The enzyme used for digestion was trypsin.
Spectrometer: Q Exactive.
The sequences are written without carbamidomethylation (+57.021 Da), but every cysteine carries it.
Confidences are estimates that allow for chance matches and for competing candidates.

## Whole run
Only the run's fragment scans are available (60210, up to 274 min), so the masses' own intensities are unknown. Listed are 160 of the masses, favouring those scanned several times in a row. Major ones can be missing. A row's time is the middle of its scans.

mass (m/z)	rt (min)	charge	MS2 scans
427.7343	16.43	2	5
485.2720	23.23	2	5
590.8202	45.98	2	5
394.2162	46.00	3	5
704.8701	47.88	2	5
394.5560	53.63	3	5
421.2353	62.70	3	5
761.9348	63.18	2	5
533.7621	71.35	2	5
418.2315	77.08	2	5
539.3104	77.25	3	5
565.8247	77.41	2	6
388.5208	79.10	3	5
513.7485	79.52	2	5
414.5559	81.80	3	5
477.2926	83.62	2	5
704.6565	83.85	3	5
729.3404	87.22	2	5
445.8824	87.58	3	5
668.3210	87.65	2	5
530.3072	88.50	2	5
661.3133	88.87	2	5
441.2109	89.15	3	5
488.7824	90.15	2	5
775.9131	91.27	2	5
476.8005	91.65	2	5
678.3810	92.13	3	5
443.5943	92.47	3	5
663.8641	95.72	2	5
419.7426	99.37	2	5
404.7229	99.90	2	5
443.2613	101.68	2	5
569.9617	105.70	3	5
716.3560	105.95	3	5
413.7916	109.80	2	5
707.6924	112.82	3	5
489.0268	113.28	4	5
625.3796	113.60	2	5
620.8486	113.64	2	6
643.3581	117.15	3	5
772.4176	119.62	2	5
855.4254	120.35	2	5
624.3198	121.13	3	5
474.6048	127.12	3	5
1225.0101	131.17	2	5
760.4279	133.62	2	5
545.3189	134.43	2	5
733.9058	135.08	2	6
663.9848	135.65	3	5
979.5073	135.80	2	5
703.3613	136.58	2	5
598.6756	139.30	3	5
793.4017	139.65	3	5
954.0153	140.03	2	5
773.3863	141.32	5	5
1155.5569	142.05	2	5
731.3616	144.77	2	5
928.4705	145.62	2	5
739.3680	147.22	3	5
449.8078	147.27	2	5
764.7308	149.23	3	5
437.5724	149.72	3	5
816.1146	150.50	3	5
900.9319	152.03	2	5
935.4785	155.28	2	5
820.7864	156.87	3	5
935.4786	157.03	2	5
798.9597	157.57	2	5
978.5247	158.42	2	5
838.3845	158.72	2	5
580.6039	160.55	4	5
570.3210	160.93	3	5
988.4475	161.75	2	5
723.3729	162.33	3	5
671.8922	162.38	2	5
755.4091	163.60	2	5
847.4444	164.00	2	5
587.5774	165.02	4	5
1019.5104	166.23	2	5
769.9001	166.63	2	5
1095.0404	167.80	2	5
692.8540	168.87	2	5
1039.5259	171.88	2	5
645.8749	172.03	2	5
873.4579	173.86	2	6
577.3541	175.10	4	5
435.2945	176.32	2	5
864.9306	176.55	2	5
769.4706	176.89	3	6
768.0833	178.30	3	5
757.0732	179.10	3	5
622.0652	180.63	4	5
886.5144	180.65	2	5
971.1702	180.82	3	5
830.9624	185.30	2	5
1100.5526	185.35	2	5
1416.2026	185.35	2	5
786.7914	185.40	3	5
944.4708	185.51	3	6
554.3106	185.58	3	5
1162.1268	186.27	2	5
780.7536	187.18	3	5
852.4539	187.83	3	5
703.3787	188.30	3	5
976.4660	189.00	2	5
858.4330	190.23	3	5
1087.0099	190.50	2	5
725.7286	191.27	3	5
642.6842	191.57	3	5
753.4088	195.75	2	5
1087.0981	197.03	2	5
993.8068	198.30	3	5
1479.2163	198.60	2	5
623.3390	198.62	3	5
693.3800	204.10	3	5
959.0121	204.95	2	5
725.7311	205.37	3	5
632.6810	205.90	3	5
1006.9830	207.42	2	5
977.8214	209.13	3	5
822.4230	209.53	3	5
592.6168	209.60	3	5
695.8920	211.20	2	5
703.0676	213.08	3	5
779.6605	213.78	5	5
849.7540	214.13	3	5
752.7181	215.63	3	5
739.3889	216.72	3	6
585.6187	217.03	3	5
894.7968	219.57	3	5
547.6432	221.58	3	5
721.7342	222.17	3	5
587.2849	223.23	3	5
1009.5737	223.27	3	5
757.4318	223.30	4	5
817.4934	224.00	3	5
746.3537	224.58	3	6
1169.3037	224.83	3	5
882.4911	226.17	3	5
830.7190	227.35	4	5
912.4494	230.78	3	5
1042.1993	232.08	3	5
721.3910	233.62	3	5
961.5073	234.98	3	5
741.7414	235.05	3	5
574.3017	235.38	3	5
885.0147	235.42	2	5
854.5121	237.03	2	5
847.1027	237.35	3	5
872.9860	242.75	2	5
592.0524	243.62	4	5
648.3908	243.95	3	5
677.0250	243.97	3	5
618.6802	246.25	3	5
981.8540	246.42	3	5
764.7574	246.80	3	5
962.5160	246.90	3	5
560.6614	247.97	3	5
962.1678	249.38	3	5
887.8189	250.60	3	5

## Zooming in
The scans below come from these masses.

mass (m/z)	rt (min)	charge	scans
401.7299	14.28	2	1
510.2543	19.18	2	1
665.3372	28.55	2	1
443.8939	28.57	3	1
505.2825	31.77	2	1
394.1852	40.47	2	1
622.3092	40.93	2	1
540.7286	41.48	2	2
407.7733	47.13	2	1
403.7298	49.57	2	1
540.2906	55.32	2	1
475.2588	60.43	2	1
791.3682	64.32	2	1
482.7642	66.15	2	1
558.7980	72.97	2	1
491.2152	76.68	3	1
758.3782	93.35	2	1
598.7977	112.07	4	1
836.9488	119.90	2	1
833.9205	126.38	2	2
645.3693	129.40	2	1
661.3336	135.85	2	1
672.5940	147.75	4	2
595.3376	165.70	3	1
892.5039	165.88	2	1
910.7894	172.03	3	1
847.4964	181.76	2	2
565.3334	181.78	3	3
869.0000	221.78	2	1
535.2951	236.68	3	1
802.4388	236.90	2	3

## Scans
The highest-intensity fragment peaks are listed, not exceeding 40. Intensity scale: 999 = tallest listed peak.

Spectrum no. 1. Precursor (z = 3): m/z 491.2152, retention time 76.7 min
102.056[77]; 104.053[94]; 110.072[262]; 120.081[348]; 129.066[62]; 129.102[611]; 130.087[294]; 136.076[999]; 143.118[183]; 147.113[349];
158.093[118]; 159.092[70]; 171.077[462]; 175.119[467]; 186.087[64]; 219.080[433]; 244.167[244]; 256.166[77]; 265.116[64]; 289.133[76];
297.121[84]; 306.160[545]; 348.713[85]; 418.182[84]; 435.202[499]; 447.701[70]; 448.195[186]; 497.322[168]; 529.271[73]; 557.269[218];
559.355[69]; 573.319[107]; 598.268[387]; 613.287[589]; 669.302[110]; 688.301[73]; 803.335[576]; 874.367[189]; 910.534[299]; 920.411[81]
Labelled peaks: immonium E 102.056 | immonium M 104.053 | immonium Y 136.076 | y1-NH3 158.093 | y1 175.119 | a2 219.080 | y2-NH3 289.133 | y2 306.160 | y3 435.202 | y4 598.268 | y10 2+ 613.287 | y5 669.302 | b6 688.301 | b7 803.335 | b8 874.367
Peptide call: DMLRGDDAYEMR
ID confidence: secure, 99%

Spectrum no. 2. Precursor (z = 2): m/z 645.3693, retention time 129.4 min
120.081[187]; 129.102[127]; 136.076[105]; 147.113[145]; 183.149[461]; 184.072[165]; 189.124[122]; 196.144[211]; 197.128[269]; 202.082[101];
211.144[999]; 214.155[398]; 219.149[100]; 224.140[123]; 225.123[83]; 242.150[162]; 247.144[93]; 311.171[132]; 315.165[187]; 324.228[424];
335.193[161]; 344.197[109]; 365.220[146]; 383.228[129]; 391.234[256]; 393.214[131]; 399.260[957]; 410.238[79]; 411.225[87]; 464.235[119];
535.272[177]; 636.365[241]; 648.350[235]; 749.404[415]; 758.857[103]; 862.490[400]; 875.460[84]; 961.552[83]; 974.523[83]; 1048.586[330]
Labelled peaks: y1-H2O 129.102 | y1 147.113 | a2 214.155 | b2-H2O 224.140 | b2-NH3 225.123 | b2 242.150 | b3-H2O 311.171 | y3 335.193 | LTLA internal 399.260 | b4-H2O 410.238 | b4-NH3 411.225 | y4 464.235 | y5 535.272 | parent-H2O 2+ 636.365 | y6 648.350 | y7 749.404 | y8 862.490 | y9 961.552 | y10 1048.586
Peptide call: QLSVLTLAESTK
ID confidence: secure, 99%

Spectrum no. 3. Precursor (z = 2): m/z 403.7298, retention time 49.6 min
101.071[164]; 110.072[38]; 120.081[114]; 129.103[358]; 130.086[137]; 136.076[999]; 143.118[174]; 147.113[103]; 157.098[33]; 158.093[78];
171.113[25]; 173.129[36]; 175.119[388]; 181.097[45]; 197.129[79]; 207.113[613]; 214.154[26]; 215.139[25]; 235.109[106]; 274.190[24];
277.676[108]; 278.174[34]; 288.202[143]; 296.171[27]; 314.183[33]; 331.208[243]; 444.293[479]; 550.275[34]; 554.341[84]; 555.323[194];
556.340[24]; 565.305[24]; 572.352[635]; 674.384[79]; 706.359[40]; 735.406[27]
Labelled peaks: immonium Q 101.071 | GV-CO internal 129.103 | immonium Y 136.076 | LG-CO internal 143.118 | GV internal 157.098 | y1-NH3 158.093 | LG internal 171.113 | y1 175.119 | a2 207.113 | b2 235.109 | y2 274.190 | y3-NH3 314.183 | y3 331.208 | y4 444.293 | y5-NH3 555.323 | y5 572.352
Peptide call: AYQLGVR
ID confidence: secure, 99%

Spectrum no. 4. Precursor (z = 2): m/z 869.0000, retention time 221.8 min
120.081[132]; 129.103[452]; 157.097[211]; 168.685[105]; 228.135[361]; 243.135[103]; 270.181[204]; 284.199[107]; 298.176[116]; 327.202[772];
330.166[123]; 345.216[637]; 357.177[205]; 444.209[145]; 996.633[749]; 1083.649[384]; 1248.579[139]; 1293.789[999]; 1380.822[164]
Labelled peaks: b2 228.135 | LE internal 243.135 | SPL internal 298.176 | LES internal 330.166 | b3 357.177 | b4 444.209 | y10 1083.649 | y12 1293.789 | y13 1380.822
Peptide call: [Carbamyl]-ALESPLSPIVILATNR
ID confidence: outside chance, 35%
Other possibilities: other, favoured, 65%

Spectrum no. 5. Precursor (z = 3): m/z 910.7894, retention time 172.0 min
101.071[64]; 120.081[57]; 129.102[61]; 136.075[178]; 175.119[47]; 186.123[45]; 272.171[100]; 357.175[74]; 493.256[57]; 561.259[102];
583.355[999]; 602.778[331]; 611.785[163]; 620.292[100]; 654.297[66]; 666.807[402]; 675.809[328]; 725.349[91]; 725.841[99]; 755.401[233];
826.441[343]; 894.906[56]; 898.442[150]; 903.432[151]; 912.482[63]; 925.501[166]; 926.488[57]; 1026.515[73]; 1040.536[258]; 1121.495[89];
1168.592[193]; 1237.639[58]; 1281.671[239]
Labelled peaks: immonium Q 101.071 | immonium F 120.081 | y1 175.119 | y2 272.171 | LQD internal 357.175 | b4 493.256 | b10 2+ 561.259 | y5 583.355 | b11-H2O 2+ 602.778 | b11 2+ 611.785 | b12-H2O 2+ 666.807 | b12 2+ 675.809 | b13 2+ 725.349 | y7 755.401 | y8 826.441 | b16-NH3 2+ 894.906 | b16 2+ 903.432 | y9 925.501 | y10 1040.536 | b10 1121.495 | y11 1168.592 | y23 2+ 1237.639 | y12 1281.671
Peptide call: [Carbamyl]-NVVHHSAGEFTQVLQDVAGDPTLPR
ID confidence: favoured, 70%
Other possibilities: other, outside chance, 30%

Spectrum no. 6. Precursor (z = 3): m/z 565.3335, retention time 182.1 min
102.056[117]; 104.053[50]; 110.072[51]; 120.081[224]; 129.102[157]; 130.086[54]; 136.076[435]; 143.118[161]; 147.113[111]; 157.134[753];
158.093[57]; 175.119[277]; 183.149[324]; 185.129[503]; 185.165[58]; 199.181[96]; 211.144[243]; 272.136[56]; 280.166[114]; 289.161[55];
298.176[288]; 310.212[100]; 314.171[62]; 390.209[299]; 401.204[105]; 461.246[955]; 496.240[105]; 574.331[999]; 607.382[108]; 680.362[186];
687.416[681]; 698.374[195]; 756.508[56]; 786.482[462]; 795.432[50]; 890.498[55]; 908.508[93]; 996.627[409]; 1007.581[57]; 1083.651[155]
Labelled peaks: immonium E 102.056 | a2 157.134 | y1-NH3 158.093 | y1 175.119 | PL-CO internal 183.149 | b2 185.129 | PL internal 211.144 | y2-NH3 272.136 | SPL-H2O internal 280.166 | y2 289.161 | SPL internal 298.176 | PIV internal 310.212 | b3 314.171 | y3 390.209 | b4 401.204 | y4 461.246 | y5 574.331 | PLSPIV internal 607.382 | b7-H2O 680.362 | y6 687.416 | b7 698.374 | y7 786.482 | b8 795.432 | b9-H2O 890.498 | b9 908.508 | y9 996.627 | b10 1007.581 | y10 1083.651
Peptide call: ALESPLSPIVILATNR
ID confidence: secure, 99%

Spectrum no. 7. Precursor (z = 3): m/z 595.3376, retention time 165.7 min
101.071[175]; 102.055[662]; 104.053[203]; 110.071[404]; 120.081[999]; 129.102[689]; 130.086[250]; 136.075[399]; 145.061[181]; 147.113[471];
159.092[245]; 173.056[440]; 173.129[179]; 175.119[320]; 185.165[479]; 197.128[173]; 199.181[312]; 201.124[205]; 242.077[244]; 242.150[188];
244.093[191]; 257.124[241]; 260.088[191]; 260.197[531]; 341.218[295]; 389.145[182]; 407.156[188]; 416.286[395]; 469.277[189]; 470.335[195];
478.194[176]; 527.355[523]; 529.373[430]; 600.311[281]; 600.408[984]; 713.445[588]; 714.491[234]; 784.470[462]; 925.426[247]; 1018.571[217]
Labelled peaks: immonium Q 101.071 | immonium E 102.055 | immonium M 104.053 | y1-H2O 129.102 | y1-NH3 130.086 | y1 147.113 | a2 185.165 | y2 260.197 | b3 341.218 | b4 469.277 | y5 529.373 | b5 600.311 | y6 600.408
Peptide call: VIQQMVENEIAVGILK
ID confidence: probable, 90%

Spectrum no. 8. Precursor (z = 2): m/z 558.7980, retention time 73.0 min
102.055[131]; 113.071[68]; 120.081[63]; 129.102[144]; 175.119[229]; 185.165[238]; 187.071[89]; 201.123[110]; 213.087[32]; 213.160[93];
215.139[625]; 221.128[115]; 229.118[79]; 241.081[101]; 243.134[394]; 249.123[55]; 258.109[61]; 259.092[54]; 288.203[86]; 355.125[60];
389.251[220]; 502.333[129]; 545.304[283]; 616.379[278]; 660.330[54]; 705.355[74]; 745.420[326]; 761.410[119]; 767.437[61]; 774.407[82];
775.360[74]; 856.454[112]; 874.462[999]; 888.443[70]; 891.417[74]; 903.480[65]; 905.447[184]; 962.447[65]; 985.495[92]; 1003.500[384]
Labelled peaks: immonium E 102.055 | y1 175.119 | a2 215.139 | EE-H2O internal 241.081 | b2 243.134 | EE internal 259.092 | y2 288.203 | y3 389.251 | y4 502.333 | y5 616.379 | y6 745.420 | y7-H2O 856.454 | y7 874.462 | y8-H2O 985.495 | y8 1003.500
Peptide call: LEEENLTLR
ID confidence: secure, 99%

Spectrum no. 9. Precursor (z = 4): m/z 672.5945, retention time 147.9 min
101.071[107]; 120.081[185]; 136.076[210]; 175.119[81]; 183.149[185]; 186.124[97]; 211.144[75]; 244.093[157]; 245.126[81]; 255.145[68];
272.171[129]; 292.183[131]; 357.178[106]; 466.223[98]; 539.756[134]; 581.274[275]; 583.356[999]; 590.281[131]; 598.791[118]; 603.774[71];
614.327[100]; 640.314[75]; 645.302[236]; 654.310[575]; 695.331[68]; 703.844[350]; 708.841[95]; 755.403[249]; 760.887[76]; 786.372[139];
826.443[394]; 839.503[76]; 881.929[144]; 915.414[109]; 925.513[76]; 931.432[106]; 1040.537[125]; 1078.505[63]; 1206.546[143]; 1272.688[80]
Labelled peaks: immonium Q 101.071 | immonium F 120.081 | y1 175.119 | LP-CO internal 183.149 | a2 186.124 | LP internal 211.144 | QD internal 244.093 | y2-NH3 255.145 | y2 272.171 | y5 2+ 292.183 | LQD internal 357.178 | b9 2+ 466.223 | b10 2+ 539.756 | b11-H2O 2+ 581.274 | y5 583.356 | b11 2+ 590.281 | b12-H2O 2+ 645.302 | b12 2+ 654.310 | b13-NH3 2+ 695.331 | b13 2+ 703.844 | y7 755.403 | y8 826.443 | b16 2+ 881.929 | y9 925.513 | b9 931.432 | y10 1040.537 | b10 1078.505
Peptide call: NVVHHSAGEFTQVLQDVAGDPTLPR
ID confidence: secure, 99%

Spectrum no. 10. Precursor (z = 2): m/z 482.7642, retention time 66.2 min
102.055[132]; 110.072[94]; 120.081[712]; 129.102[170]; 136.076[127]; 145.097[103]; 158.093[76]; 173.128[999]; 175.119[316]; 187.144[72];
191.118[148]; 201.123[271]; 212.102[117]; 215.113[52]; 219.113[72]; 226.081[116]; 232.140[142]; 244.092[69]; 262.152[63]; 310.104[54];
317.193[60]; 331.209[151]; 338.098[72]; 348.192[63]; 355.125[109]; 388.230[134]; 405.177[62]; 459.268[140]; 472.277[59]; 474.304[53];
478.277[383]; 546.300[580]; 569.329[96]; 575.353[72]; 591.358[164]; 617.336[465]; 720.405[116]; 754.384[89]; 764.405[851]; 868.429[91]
Labelled peaks: immonium F 120.081 | y1-NH3 158.093 | a2 173.128 | y1 175.119 | FA-CO internal 191.118 | b2 201.123 | FA internal 219.113 | y3 317.193 | b3 348.192 | y4 388.230 | y5 459.268 | y6 546.300 | y7 617.336 | y8 764.405
Peptide call: SIFASAAAAR
ID confidence: secure, 99%

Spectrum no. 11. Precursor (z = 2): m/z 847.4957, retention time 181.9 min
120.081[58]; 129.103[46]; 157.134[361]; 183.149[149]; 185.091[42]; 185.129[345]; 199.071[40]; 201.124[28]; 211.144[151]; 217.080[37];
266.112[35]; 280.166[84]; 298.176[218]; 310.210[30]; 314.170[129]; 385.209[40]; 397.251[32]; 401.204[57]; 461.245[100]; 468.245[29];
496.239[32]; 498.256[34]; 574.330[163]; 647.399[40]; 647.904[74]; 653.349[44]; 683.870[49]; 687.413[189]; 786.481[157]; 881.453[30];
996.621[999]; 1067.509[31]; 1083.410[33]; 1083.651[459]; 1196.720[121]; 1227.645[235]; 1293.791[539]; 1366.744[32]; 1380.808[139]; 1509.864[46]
The same neutral mass as scan 6, in a different charge state and at about the same time. Recurring here: scan 6's b3, b4, y4, y5, y6, y7, y9 and y10.
Labelled peaks: a2 157.134 | PL-CO internal 183.149 | SP internal 185.091 | b2 185.129 | ES-H2O internal 199.071 | LS internal 201.124 | PL internal 211.144 | ES internal 217.080 | SPL-H2O internal 280.166 | SPL internal 298.176 | PIV internal 310.210 | b3 314.170 | SPLS internal 385.209 | b4 401.204 | y4 461.245 | b5 498.256 | y5 574.330 | y12 2+ 647.399 | y6 687.413 | y7 786.481 | y9 996.621 | y10 1083.651 | y11 1196.720 | y12 1293.791 | y13 1380.808 | y14 1509.864
Peptide call: ALESPLSPIVILATNR
ID confidence: secure, 99%

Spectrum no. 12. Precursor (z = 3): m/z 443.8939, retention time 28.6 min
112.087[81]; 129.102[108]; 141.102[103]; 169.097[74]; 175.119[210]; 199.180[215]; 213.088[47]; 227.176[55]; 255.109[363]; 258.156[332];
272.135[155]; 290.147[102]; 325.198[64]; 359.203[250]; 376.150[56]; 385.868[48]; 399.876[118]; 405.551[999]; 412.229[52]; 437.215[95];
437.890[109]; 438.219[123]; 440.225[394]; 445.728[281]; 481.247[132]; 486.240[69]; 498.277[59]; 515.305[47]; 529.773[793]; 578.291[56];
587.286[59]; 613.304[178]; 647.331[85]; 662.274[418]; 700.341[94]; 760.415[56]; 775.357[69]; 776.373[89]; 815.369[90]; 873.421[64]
Labelled peaks: immonium R-NH3 112.087 | PA-CO internal 141.102 | PA internal 169.097 | y1 175.119 | b2-NH3 255.109 | y4 2+ 258.156 | b2 272.135 | RPA internal 325.198 | y3 359.203 | PYD internal 376.150 | y10 3+ 405.551 | a4 412.229 | y7-NH3 2+ 437.215 | parent-H2O 3+ 437.890 | parent-NH3 3+ 438.219 | b4 440.225 | y7 2+ 445.728 | y8 2+ 481.247 | b8 2+ 486.240 | y4-NH3 498.277 | y4 515.305 | y9 2+ 529.773 | y5-NH3 613.304 | b6 700.341 | y6-NH3 776.373 | b7 815.369 | y7-NH3 873.421
Peptide call: DRPAPYDRPSR
ID confidence: secure, 99%

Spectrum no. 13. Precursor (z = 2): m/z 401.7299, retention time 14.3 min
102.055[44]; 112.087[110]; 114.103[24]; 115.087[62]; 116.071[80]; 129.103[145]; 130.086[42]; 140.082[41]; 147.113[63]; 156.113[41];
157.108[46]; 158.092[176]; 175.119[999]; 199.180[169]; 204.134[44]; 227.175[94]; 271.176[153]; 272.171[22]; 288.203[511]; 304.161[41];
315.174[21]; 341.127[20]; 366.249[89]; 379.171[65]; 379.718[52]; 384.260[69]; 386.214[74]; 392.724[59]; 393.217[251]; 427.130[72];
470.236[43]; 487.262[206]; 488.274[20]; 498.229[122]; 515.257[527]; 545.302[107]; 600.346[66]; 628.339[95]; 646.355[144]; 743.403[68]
Labelled peaks: immonium E 102.055 | immonium R-NH3 112.087 | y1-H2O 157.108 | y1-NH3 158.092 | y1 175.119 | y2-NH3 271.176 | y2 288.203 | b3 315.174 | b4 386.214 | parent-H2O 2+ 392.724 | parent-NH3 2+ 393.217 | a5 487.262 | b5-NH3 498.229 | b5 515.257 | y5 545.302 | a6 600.346 | b6 628.339 | y6 646.355
Peptide call: RTGAEIR
ID confidence: secure, 98%

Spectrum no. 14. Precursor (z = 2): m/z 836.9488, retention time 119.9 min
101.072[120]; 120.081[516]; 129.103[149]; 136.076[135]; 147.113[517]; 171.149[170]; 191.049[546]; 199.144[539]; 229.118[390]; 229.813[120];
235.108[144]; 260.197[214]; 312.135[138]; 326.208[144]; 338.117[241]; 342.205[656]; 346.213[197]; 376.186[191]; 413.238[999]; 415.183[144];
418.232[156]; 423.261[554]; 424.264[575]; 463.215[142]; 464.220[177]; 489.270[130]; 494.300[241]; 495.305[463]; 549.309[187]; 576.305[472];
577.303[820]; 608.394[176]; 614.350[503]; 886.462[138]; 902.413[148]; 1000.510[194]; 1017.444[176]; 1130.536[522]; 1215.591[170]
Labelled peaks: -
Peptide call: unassigned

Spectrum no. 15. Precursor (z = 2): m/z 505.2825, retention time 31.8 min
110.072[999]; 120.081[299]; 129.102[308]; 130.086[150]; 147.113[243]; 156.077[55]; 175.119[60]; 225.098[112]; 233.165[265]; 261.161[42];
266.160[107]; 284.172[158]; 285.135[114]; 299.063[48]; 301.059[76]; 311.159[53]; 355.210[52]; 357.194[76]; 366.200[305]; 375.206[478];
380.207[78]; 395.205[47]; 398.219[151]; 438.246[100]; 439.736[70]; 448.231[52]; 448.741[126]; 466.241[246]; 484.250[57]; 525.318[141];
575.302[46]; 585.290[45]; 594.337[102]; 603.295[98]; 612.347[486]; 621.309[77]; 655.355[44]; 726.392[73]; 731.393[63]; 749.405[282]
Labelled peaks: immonium H 110.072 | immonium F 120.081 | y1-H2O 129.102 | y1-NH3 130.086 | y1 147.113 | HS internal 225.098 | a2 233.165 | b2 261.161 | y2-H2O 266.160 | y2 284.172 | FH internal 285.135 | y3 355.210 | y7-H2O 2+ 366.200 | y7 2+ 375.206 | b3-H2O 380.207 | HSGL internal 395.205 | b3 398.219 | y8-H2O 2+ 439.736 | y8 2+ 448.741 | y5 525.318 | y6-H2O 594.337 | y6 612.347 | b6 655.355 | b7 726.392 | y7-H2O 731.393 | y7 749.405
Peptide call: LFHSGLAHK
ID confidence: secure, 99%

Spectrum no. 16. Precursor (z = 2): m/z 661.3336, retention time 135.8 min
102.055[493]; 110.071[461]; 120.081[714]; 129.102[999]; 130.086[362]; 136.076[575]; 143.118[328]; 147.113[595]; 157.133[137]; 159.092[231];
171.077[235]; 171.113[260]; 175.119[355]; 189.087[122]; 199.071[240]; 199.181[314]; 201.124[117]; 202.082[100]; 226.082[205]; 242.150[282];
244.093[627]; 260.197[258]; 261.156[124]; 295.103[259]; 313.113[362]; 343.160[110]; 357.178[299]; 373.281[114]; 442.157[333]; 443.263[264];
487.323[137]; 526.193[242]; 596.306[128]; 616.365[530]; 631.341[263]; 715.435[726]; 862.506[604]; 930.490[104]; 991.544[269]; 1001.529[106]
Labelled peaks: a1 102.055 | immonium F 120.081 | y1-H2O 129.102 | y1-NH3 130.086 | y1 147.113 | a2 189.087 | b2-H2O 199.071 | SN internal 202.082 | NE-H2O internal 226.082 | NE internal 244.093 | y2 260.197 | b3-H2O 313.113 | VEN internal 343.160 | ENL internal 357.178 | y3 373.281 | b4-H2O 442.157 | y4 487.323 | y5 616.365 | y6 715.435 | y7 862.506 | y8 991.544
Peptide call: ESNEFVENLLK
ID confidence: secure, 99%

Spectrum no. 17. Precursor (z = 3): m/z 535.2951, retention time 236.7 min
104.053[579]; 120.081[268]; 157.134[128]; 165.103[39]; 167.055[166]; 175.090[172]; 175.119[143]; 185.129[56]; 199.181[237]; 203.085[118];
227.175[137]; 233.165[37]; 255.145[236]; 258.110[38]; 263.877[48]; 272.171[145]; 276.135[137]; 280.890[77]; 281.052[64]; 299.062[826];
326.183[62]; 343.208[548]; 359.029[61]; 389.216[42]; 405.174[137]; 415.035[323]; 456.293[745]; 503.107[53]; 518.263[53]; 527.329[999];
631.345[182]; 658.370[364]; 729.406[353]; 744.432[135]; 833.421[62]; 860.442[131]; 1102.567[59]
Labelled peaks: immonium M 104.053 | immonium F 120.081 | AI-CO internal 157.134 | MA-CO internal 175.090 | y1 175.119 | AI internal 185.129 | a2 199.181 | MA internal 203.085 | b2 227.175 | y2-NH3 255.145 | QE internal 258.110 | y2 272.171 | FQ internal 276.135 | y3-NH3 326.183 | y3 343.208 | LFQ internal 389.216 | FQE internal 405.174 | y4 456.293 | LFQE internal 518.263 | y5 527.329 | b5 631.345 | y6 658.370 | y7 729.406 | b6 744.432 | y8 860.442 | y10 1102.567
Peptide call: LLFQELMAMAIAPR
ID confidence: secure, 99%

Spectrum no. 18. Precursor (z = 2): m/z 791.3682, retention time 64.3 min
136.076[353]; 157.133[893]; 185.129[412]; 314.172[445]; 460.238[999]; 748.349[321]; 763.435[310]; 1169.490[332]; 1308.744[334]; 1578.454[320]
Labelled peaks: immonium Y 136.076 | a2 157.133 | b2 185.129 | b3 314.172 | y4 460.238 | y10 1169.490
Peptide call: AIEVSSNEYEPSEK
ID confidence: probable, 90%

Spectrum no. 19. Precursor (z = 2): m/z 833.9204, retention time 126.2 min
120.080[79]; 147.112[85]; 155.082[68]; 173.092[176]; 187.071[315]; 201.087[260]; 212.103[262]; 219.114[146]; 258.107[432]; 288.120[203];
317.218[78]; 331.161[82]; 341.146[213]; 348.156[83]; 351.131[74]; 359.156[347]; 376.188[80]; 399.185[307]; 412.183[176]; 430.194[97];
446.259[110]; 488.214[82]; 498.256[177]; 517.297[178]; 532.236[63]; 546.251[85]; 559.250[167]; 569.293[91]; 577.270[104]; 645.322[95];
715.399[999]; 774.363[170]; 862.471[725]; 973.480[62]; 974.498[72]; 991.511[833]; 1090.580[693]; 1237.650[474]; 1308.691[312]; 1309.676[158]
Labelled peaks: immonium F 120.080 | y1 147.112 | b2-H2O 155.082 | b2 173.092 | GE internal 187.071 | EA internal 201.087 | b3-H2O 212.103 | AF internal 219.114 | GEA internal 258.107 | TGE internal 288.120 | y3 317.218 | a4 331.161 | b4-H2O 341.146 | EAF internal 348.156 | b4 359.156 | FVE internal 376.188 | PTAE internal 399.185 | b5-H2O 412.183 | b5 430.194 | y4 446.259 | PTAEV internal 498.256 | y5 517.297 | b6-H2O 559.250 | PTAEVA internal 569.293 | b6 577.270 | y7 715.399 | y8 862.471 | y9 991.511 | y10 1090.580 | y11 1237.650 | y12 1308.691
Peptide call: ATGEAFVEFPTAEVAK
ID confidence: secure, 99%

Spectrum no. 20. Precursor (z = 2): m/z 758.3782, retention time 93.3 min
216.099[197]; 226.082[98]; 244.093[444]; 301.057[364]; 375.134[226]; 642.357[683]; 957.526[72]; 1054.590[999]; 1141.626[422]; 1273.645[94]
Labelled peaks: a2 216.099 | b2-H2O 226.082 | b2 244.093 | b3 375.134 | y5 642.357 | y9 1054.590 | y10 1141.626
Peptide call: NEMSPTTIPEIQR
ID confidence: probable, 90%

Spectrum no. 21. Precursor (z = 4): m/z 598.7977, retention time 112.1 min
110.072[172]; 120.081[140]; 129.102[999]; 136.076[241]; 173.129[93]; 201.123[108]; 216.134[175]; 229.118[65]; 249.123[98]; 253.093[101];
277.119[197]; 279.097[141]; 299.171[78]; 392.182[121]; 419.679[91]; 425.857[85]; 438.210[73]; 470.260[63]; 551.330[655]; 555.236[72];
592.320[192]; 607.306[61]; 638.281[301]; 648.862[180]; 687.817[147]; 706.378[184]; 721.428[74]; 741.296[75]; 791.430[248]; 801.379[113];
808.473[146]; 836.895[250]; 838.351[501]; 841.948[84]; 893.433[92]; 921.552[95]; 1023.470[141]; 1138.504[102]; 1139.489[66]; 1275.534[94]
Labelled peaks: -
Peptide call: unknown

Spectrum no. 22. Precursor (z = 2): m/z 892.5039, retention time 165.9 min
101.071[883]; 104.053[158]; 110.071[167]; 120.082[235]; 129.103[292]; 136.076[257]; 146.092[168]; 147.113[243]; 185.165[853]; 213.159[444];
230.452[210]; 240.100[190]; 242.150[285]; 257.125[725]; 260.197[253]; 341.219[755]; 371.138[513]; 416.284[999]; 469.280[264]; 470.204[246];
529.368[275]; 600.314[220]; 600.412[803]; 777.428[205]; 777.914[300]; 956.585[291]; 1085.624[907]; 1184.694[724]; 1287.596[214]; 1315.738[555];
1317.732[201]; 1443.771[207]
Same neutral mass as scan 7, in a different charge state and at about the same time. The peaks in common include scan 7's b3, b4, b5, y1, y2, y5 and y6.
Labelled peaks: immonium Q 101.071 | immonium M 104.053 | y1-H2O 129.103 | y1 147.113 | a2 185.165 | b2 213.159 | IQ internal 242.150 | QQ internal 257.125 | y2 260.197 | b3 341.219 | b4 469.280 | y5 529.368 | b5 600.314 | y6 600.412 | y14-H2O 2+ 777.428 | y14-NH3 2+ 777.914 | y9 956.585 | y10 1085.624 | y11 1184.694 | y12 1315.738 | y13 1443.771
Peptide call: VIQQMVENEIAVGILK
ID confidence: secure, 99%

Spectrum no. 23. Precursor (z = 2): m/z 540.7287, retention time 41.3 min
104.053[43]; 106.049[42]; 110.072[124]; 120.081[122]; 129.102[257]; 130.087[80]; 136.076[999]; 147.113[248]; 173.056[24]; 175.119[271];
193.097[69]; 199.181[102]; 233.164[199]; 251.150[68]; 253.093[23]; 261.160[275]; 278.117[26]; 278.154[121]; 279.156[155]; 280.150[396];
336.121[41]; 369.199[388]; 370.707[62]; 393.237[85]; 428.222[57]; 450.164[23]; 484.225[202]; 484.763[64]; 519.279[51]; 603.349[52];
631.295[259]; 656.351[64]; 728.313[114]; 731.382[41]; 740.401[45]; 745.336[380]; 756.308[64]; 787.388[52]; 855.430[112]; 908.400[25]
Labelled peaks: immonium H 110.072 | immonium F 120.081 | immonium Y 136.076 | b2 173.056 | y1 175.119 | b3 336.121 | y3 369.199 | b4 450.164 | y4 484.225 | y5 631.295 | y6-NH3 728.313 | y6 745.336 | y7 908.400
Peptide call: DGYNFDGHR
ID confidence: secure, 99%

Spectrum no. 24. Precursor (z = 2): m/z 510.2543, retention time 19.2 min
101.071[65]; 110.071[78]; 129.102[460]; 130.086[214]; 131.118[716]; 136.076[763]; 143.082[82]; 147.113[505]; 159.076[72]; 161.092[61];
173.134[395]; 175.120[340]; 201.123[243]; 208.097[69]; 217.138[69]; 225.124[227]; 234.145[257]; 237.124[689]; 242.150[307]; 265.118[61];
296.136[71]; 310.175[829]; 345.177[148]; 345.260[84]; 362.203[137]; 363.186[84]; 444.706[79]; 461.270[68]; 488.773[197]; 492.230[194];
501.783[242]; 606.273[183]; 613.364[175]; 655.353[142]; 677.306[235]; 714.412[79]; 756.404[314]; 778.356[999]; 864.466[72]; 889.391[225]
Labelled peaks: immonium Q 101.071 | y1-H2O 129.102 | y1-NH3 130.086 | y1 147.113 | b2-NH3 225.124 | y2 234.145 | b2 242.150 | y3-H2O 345.177 | y3 363.186 | y8-H2O 2+ 444.706 | y4 492.230 | y5 606.273 | y6 677.306 | y7 778.356 | y8-NH3 889.391
Peptide call: LQTANEESK
ID confidence: secure, 99%

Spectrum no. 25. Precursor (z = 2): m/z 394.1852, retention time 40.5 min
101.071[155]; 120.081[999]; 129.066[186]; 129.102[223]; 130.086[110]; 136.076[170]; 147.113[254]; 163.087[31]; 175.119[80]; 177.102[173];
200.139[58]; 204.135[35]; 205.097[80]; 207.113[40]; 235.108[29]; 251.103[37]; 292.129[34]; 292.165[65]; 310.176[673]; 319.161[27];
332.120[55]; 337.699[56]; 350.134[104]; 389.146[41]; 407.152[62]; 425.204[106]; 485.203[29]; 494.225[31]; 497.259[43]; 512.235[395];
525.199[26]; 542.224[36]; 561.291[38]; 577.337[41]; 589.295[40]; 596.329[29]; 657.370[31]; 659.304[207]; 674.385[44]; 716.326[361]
Labelled peaks: a2 101.071 | immonium F 120.081 | b2 129.066 | y1-H2O 129.102 | y1-NH3 130.086 | immonium Y 136.076 | y1 147.113 | GF-CO internal 177.102 | GF internal 205.097 | FS-CO internal 207.113 | FS internal 235.108 | GFS internal 292.129 | y2-H2O 292.165 | y2 310.176 | FSD internal 350.134 | y3 425.204 | y4-H2O 494.225 | y4 512.235 | y5 659.304 | y6 716.326
Peptide call: AGFSDYK
ID confidence: secure, 99%

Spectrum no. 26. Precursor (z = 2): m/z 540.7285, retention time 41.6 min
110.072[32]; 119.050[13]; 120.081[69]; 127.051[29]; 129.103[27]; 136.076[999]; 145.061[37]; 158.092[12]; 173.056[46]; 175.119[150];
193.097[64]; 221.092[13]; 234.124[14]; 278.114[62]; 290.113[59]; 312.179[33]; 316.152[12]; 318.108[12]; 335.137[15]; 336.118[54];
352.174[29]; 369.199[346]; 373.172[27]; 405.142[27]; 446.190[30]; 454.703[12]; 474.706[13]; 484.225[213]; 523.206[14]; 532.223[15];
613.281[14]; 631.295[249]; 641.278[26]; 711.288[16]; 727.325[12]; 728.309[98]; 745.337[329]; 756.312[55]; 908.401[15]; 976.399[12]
The same precursor as scan 23 and at about the same time. Recurring here: scan 23's b2, b3, y1, y3, y4, y5, y6 and y7.
Labelled peaks: immonium H 110.072 | immonium F 120.081 | immonium Y 136.076 | a2 145.061 | y1-NH3 158.092 | b2 173.056 | y1 175.119 | GY-CO internal 193.097 | GY internal 221.092 | YN internal 278.114 | y2 312.179 | y5 2+ 316.152 | b3-H2O 318.108 | GYN internal 335.137 | b3 336.118 | y3-NH3 352.174 | y3 369.199 | y6 2+ 373.172 | y7-NH3 2+ 446.190 | y7 2+ 454.703 | y8-NH3 2+ 474.706 | y4 484.225 | y5-H2O 613.281 | y5 631.295 | y6-H2O 727.325 | y6-NH3 728.309 | y6 745.337 | y7 908.401
Peptide call: DGYNFDGHR
ID confidence: secure, 99%

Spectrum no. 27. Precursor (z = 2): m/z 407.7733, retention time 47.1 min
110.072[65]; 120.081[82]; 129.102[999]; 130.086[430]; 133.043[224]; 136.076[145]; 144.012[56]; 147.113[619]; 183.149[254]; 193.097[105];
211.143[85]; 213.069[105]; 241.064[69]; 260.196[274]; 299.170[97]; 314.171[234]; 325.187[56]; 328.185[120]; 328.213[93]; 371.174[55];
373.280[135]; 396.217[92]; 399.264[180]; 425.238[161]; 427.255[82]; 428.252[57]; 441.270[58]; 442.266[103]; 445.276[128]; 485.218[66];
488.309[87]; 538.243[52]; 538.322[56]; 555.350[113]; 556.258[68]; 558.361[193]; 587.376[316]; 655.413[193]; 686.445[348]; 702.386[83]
Labelled peaks: y1-H2O 129.102 | y1-NH3 130.086 | y1 147.113 | b2-NH3 211.143 | y2 260.196 | VVD internal 314.171 | VDI internal 328.185 | y3 373.280 | parent-NH3 2+ 399.264 | b4-NH3 425.238 | VVDI internal 427.255 | VDIL internal 441.270 | b4 442.266 | y4 488.309 | b5-NH3 538.322 | b5 555.350 | y5 587.376 | y6 686.445
Peptide call: KVVDILK
ID confidence: uncertain, 50%
Other possibilities: KVVDLLK, uncertain, 50%
The sequence fits with Ile and with Leu.
Likely co-fragmented peptide: CPINALK (2+, m/z 408.23): b3 371.174 | y4 445.276 | b4 485.218 | b5 556.258 | y5 558.361 | y6 655.413

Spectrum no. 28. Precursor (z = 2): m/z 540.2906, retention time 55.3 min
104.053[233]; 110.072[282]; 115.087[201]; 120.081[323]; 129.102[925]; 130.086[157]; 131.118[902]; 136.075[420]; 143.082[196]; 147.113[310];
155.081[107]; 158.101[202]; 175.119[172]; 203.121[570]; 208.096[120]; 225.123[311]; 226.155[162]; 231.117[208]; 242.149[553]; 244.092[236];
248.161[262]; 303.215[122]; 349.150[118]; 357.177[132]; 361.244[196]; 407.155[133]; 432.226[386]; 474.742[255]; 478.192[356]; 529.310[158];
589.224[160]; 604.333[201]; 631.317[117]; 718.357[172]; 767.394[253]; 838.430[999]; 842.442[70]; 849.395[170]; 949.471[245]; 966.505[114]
Labelled peaks: y1-H2O 129.102 | y1-NH3 130.086 | immonium Y 136.075 | y1 147.113 | b2-NH3 225.123 | b2 242.149 | y2 248.161 | AYN internal 349.150 | NEI internal 357.177 | y3 361.244 | YNE internal 407.155 | y8-H2O 2+ 474.742 | AYNE internal 478.192 | y5 604.333 | y6 767.394 | y7 838.430 | y8-NH3 949.471
Peptide call: LQAYNEITK
ID confidence: secure, 99%

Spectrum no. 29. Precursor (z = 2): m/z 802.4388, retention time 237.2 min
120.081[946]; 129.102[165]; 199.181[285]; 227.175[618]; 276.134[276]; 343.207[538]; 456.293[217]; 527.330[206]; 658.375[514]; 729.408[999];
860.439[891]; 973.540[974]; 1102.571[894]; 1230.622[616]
The same neutral mass as scan 17, at another charge. Shared peaks include scan 17's b2, y3, y4, y5, y6, y7, y8 and y10.
Labelled peaks: immonium F 120.081 | a2 199.181 | b2 227.175 | FQ internal 276.134 | y3 343.207 | y4 456.293 | y5 527.330 | y6 658.375 | y7 729.408 | y8 860.439 | y9 973.540 | y10 1102.571 | y11 1230.622
Peptide call: LLFQELMAMAIAPR
ID confidence: secure, 99%

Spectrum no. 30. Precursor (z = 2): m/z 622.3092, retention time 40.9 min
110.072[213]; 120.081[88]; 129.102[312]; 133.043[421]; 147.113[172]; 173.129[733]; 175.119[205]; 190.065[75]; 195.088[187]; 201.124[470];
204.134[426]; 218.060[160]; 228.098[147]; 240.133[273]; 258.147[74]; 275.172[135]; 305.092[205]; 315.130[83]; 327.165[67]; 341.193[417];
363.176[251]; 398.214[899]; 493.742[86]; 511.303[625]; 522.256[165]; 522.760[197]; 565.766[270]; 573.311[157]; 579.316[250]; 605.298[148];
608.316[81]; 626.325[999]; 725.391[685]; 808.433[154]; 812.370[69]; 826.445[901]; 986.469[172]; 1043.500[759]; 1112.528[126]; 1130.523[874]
Labelled peaks: immonium H 110.072 | y1-H2O 129.102 | immonium C(cam) 133.043 | y1 147.113 | a2 173.129 | GC-CO internal 190.065 | GH internal 195.088 | b2 201.124 | y2 204.134 | GC internal 218.060 | b3-H2O 240.133 | b3 258.147 | SGC internal 305.092 | y3 341.193 | y4 398.214 | y9 2+ 493.742 | y5 511.303 | y10 2+ 522.256 | y10 2+ M+1 522.760 | y11 2+ 565.766 | y6-H2O 608.316 | y6 626.325 | y7 725.391 | y8-H2O 808.433 | y8 826.445 | y9 986.469 | y10 1043.500 | y11-H2O 1112.528 | y11 1130.523
Peptide call: ISGCTVDIGHGK
ID confidence: secure, 99%

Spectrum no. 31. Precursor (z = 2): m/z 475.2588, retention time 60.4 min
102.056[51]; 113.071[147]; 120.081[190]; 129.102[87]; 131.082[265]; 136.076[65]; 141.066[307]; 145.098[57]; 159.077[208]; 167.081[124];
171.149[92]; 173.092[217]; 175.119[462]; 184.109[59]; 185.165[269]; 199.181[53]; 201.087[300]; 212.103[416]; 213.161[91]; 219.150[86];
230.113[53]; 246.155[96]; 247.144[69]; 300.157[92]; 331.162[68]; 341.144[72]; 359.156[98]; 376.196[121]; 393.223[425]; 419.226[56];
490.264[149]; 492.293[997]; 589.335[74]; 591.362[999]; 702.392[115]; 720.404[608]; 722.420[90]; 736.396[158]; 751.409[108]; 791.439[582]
Labelled peaks: immonium E 102.056 | immonium F 120.081 | a2 131.082 | b2-H2O 141.066 | TA-CO internal 145.098 | b2 159.077 | TA internal 173.092 | y1 175.119 | AE internal 201.087 | b3-H2O 212.103 | VF-CO internal 219.150 | b3 230.113 | y2 246.155 | VF internal 247.144 | AEV internal 300.157 | a4 331.162 | b4-H2O 341.144 | b4 359.156 | y3-NH3 376.196 | y3 393.223 | y4 492.293 | y5 591.362 | y6-H2O 702.392 | y6 720.404 | y7 791.439
Peptide call: GTAEVVFAR
ID confidence: secure, 99%

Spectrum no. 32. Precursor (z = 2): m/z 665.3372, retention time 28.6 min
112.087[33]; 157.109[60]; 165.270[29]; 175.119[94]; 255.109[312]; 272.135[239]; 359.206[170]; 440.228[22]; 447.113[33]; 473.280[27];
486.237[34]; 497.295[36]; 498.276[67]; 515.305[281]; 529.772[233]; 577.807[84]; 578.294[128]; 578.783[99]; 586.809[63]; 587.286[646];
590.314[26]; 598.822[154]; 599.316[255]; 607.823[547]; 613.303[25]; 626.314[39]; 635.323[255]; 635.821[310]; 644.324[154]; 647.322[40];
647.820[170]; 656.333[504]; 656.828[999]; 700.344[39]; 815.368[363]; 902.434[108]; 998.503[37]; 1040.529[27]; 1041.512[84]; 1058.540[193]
Same neutral mass as scan 12, in a different charge state and at about the same time. Recurring here: scan 12's b4, b6, b7, b8 2+, y1, y3, y4 and y9 2+.
Labelled peaks: immonium R-NH3 112.087 | y1-H2O 157.109 | y1 175.119 | b2-NH3 255.109 | b2 272.135 | y3 359.206 | b4 440.228 | b8 2+ 486.237 | y4-H2O 497.295 | y4-NH3 498.276 | y4 515.305 | y9 2+ 529.772 | y10-H2O 2+ 598.822 | y10-NH3 2+ 599.316 | y10 2+ 607.823 | y5-NH3 613.303 | parent-H2O 2+ 656.333 | parent-NH3 2+ 656.828 | b6 700.344 | b7 815.368 | y9-H2O 1040.529 | y9-NH3 1041.512 | y9 1058.540
Peptide call: DRPAPYDRPSR
ID confidence: secure, 99%

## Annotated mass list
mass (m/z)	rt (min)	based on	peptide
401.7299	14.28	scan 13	RTGAEIR
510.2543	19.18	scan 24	LQTANEESK
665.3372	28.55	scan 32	DRPAPYDRPSR
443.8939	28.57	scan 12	DRPAPYDRPSR
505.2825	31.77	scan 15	LFHSGLAHK
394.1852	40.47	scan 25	AGFSDYK
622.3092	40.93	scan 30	ISGCTVDIGHGK
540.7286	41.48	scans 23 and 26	DGYNFDGHR
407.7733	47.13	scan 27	KVVDILK (I or L uncertain)
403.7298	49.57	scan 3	AYQLGVR
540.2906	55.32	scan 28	LQAYNEITK
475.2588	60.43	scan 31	GTAEVVFAR
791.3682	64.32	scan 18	AIEVSSNEYEPSEK
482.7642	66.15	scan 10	SIFASAAAAR
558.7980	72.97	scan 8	LEEENLTLR
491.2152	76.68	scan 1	DMLRGDDAYEMR
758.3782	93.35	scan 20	NEMSPTTIPEIQR
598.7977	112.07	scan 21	unknown
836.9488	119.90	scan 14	unknown
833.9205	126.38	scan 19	ATGEAFVEFPTAEVAK
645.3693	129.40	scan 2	QLSVLTLAESTK
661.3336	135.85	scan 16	ESNEFVENLLK
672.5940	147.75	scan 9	NVVHHSAGEFTQVLQDVAGDPTLPR
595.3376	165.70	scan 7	VIQQMVENEIAVGILK
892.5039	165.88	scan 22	VIQQMVENEIAVGILK
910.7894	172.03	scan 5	[Carbamyl]-NVVHHSAGEFTQVLQDVAGDPTLPR (uncertain)
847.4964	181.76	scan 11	ALESPLSPIVILATNR
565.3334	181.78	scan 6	ALESPLSPIVILATNR
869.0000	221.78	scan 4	[Carbamyl]-ALESPLSPIVILATNR (only a guess)
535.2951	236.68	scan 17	LLFQELMAMAIAPR
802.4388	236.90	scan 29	LLFQELMAMAIAPR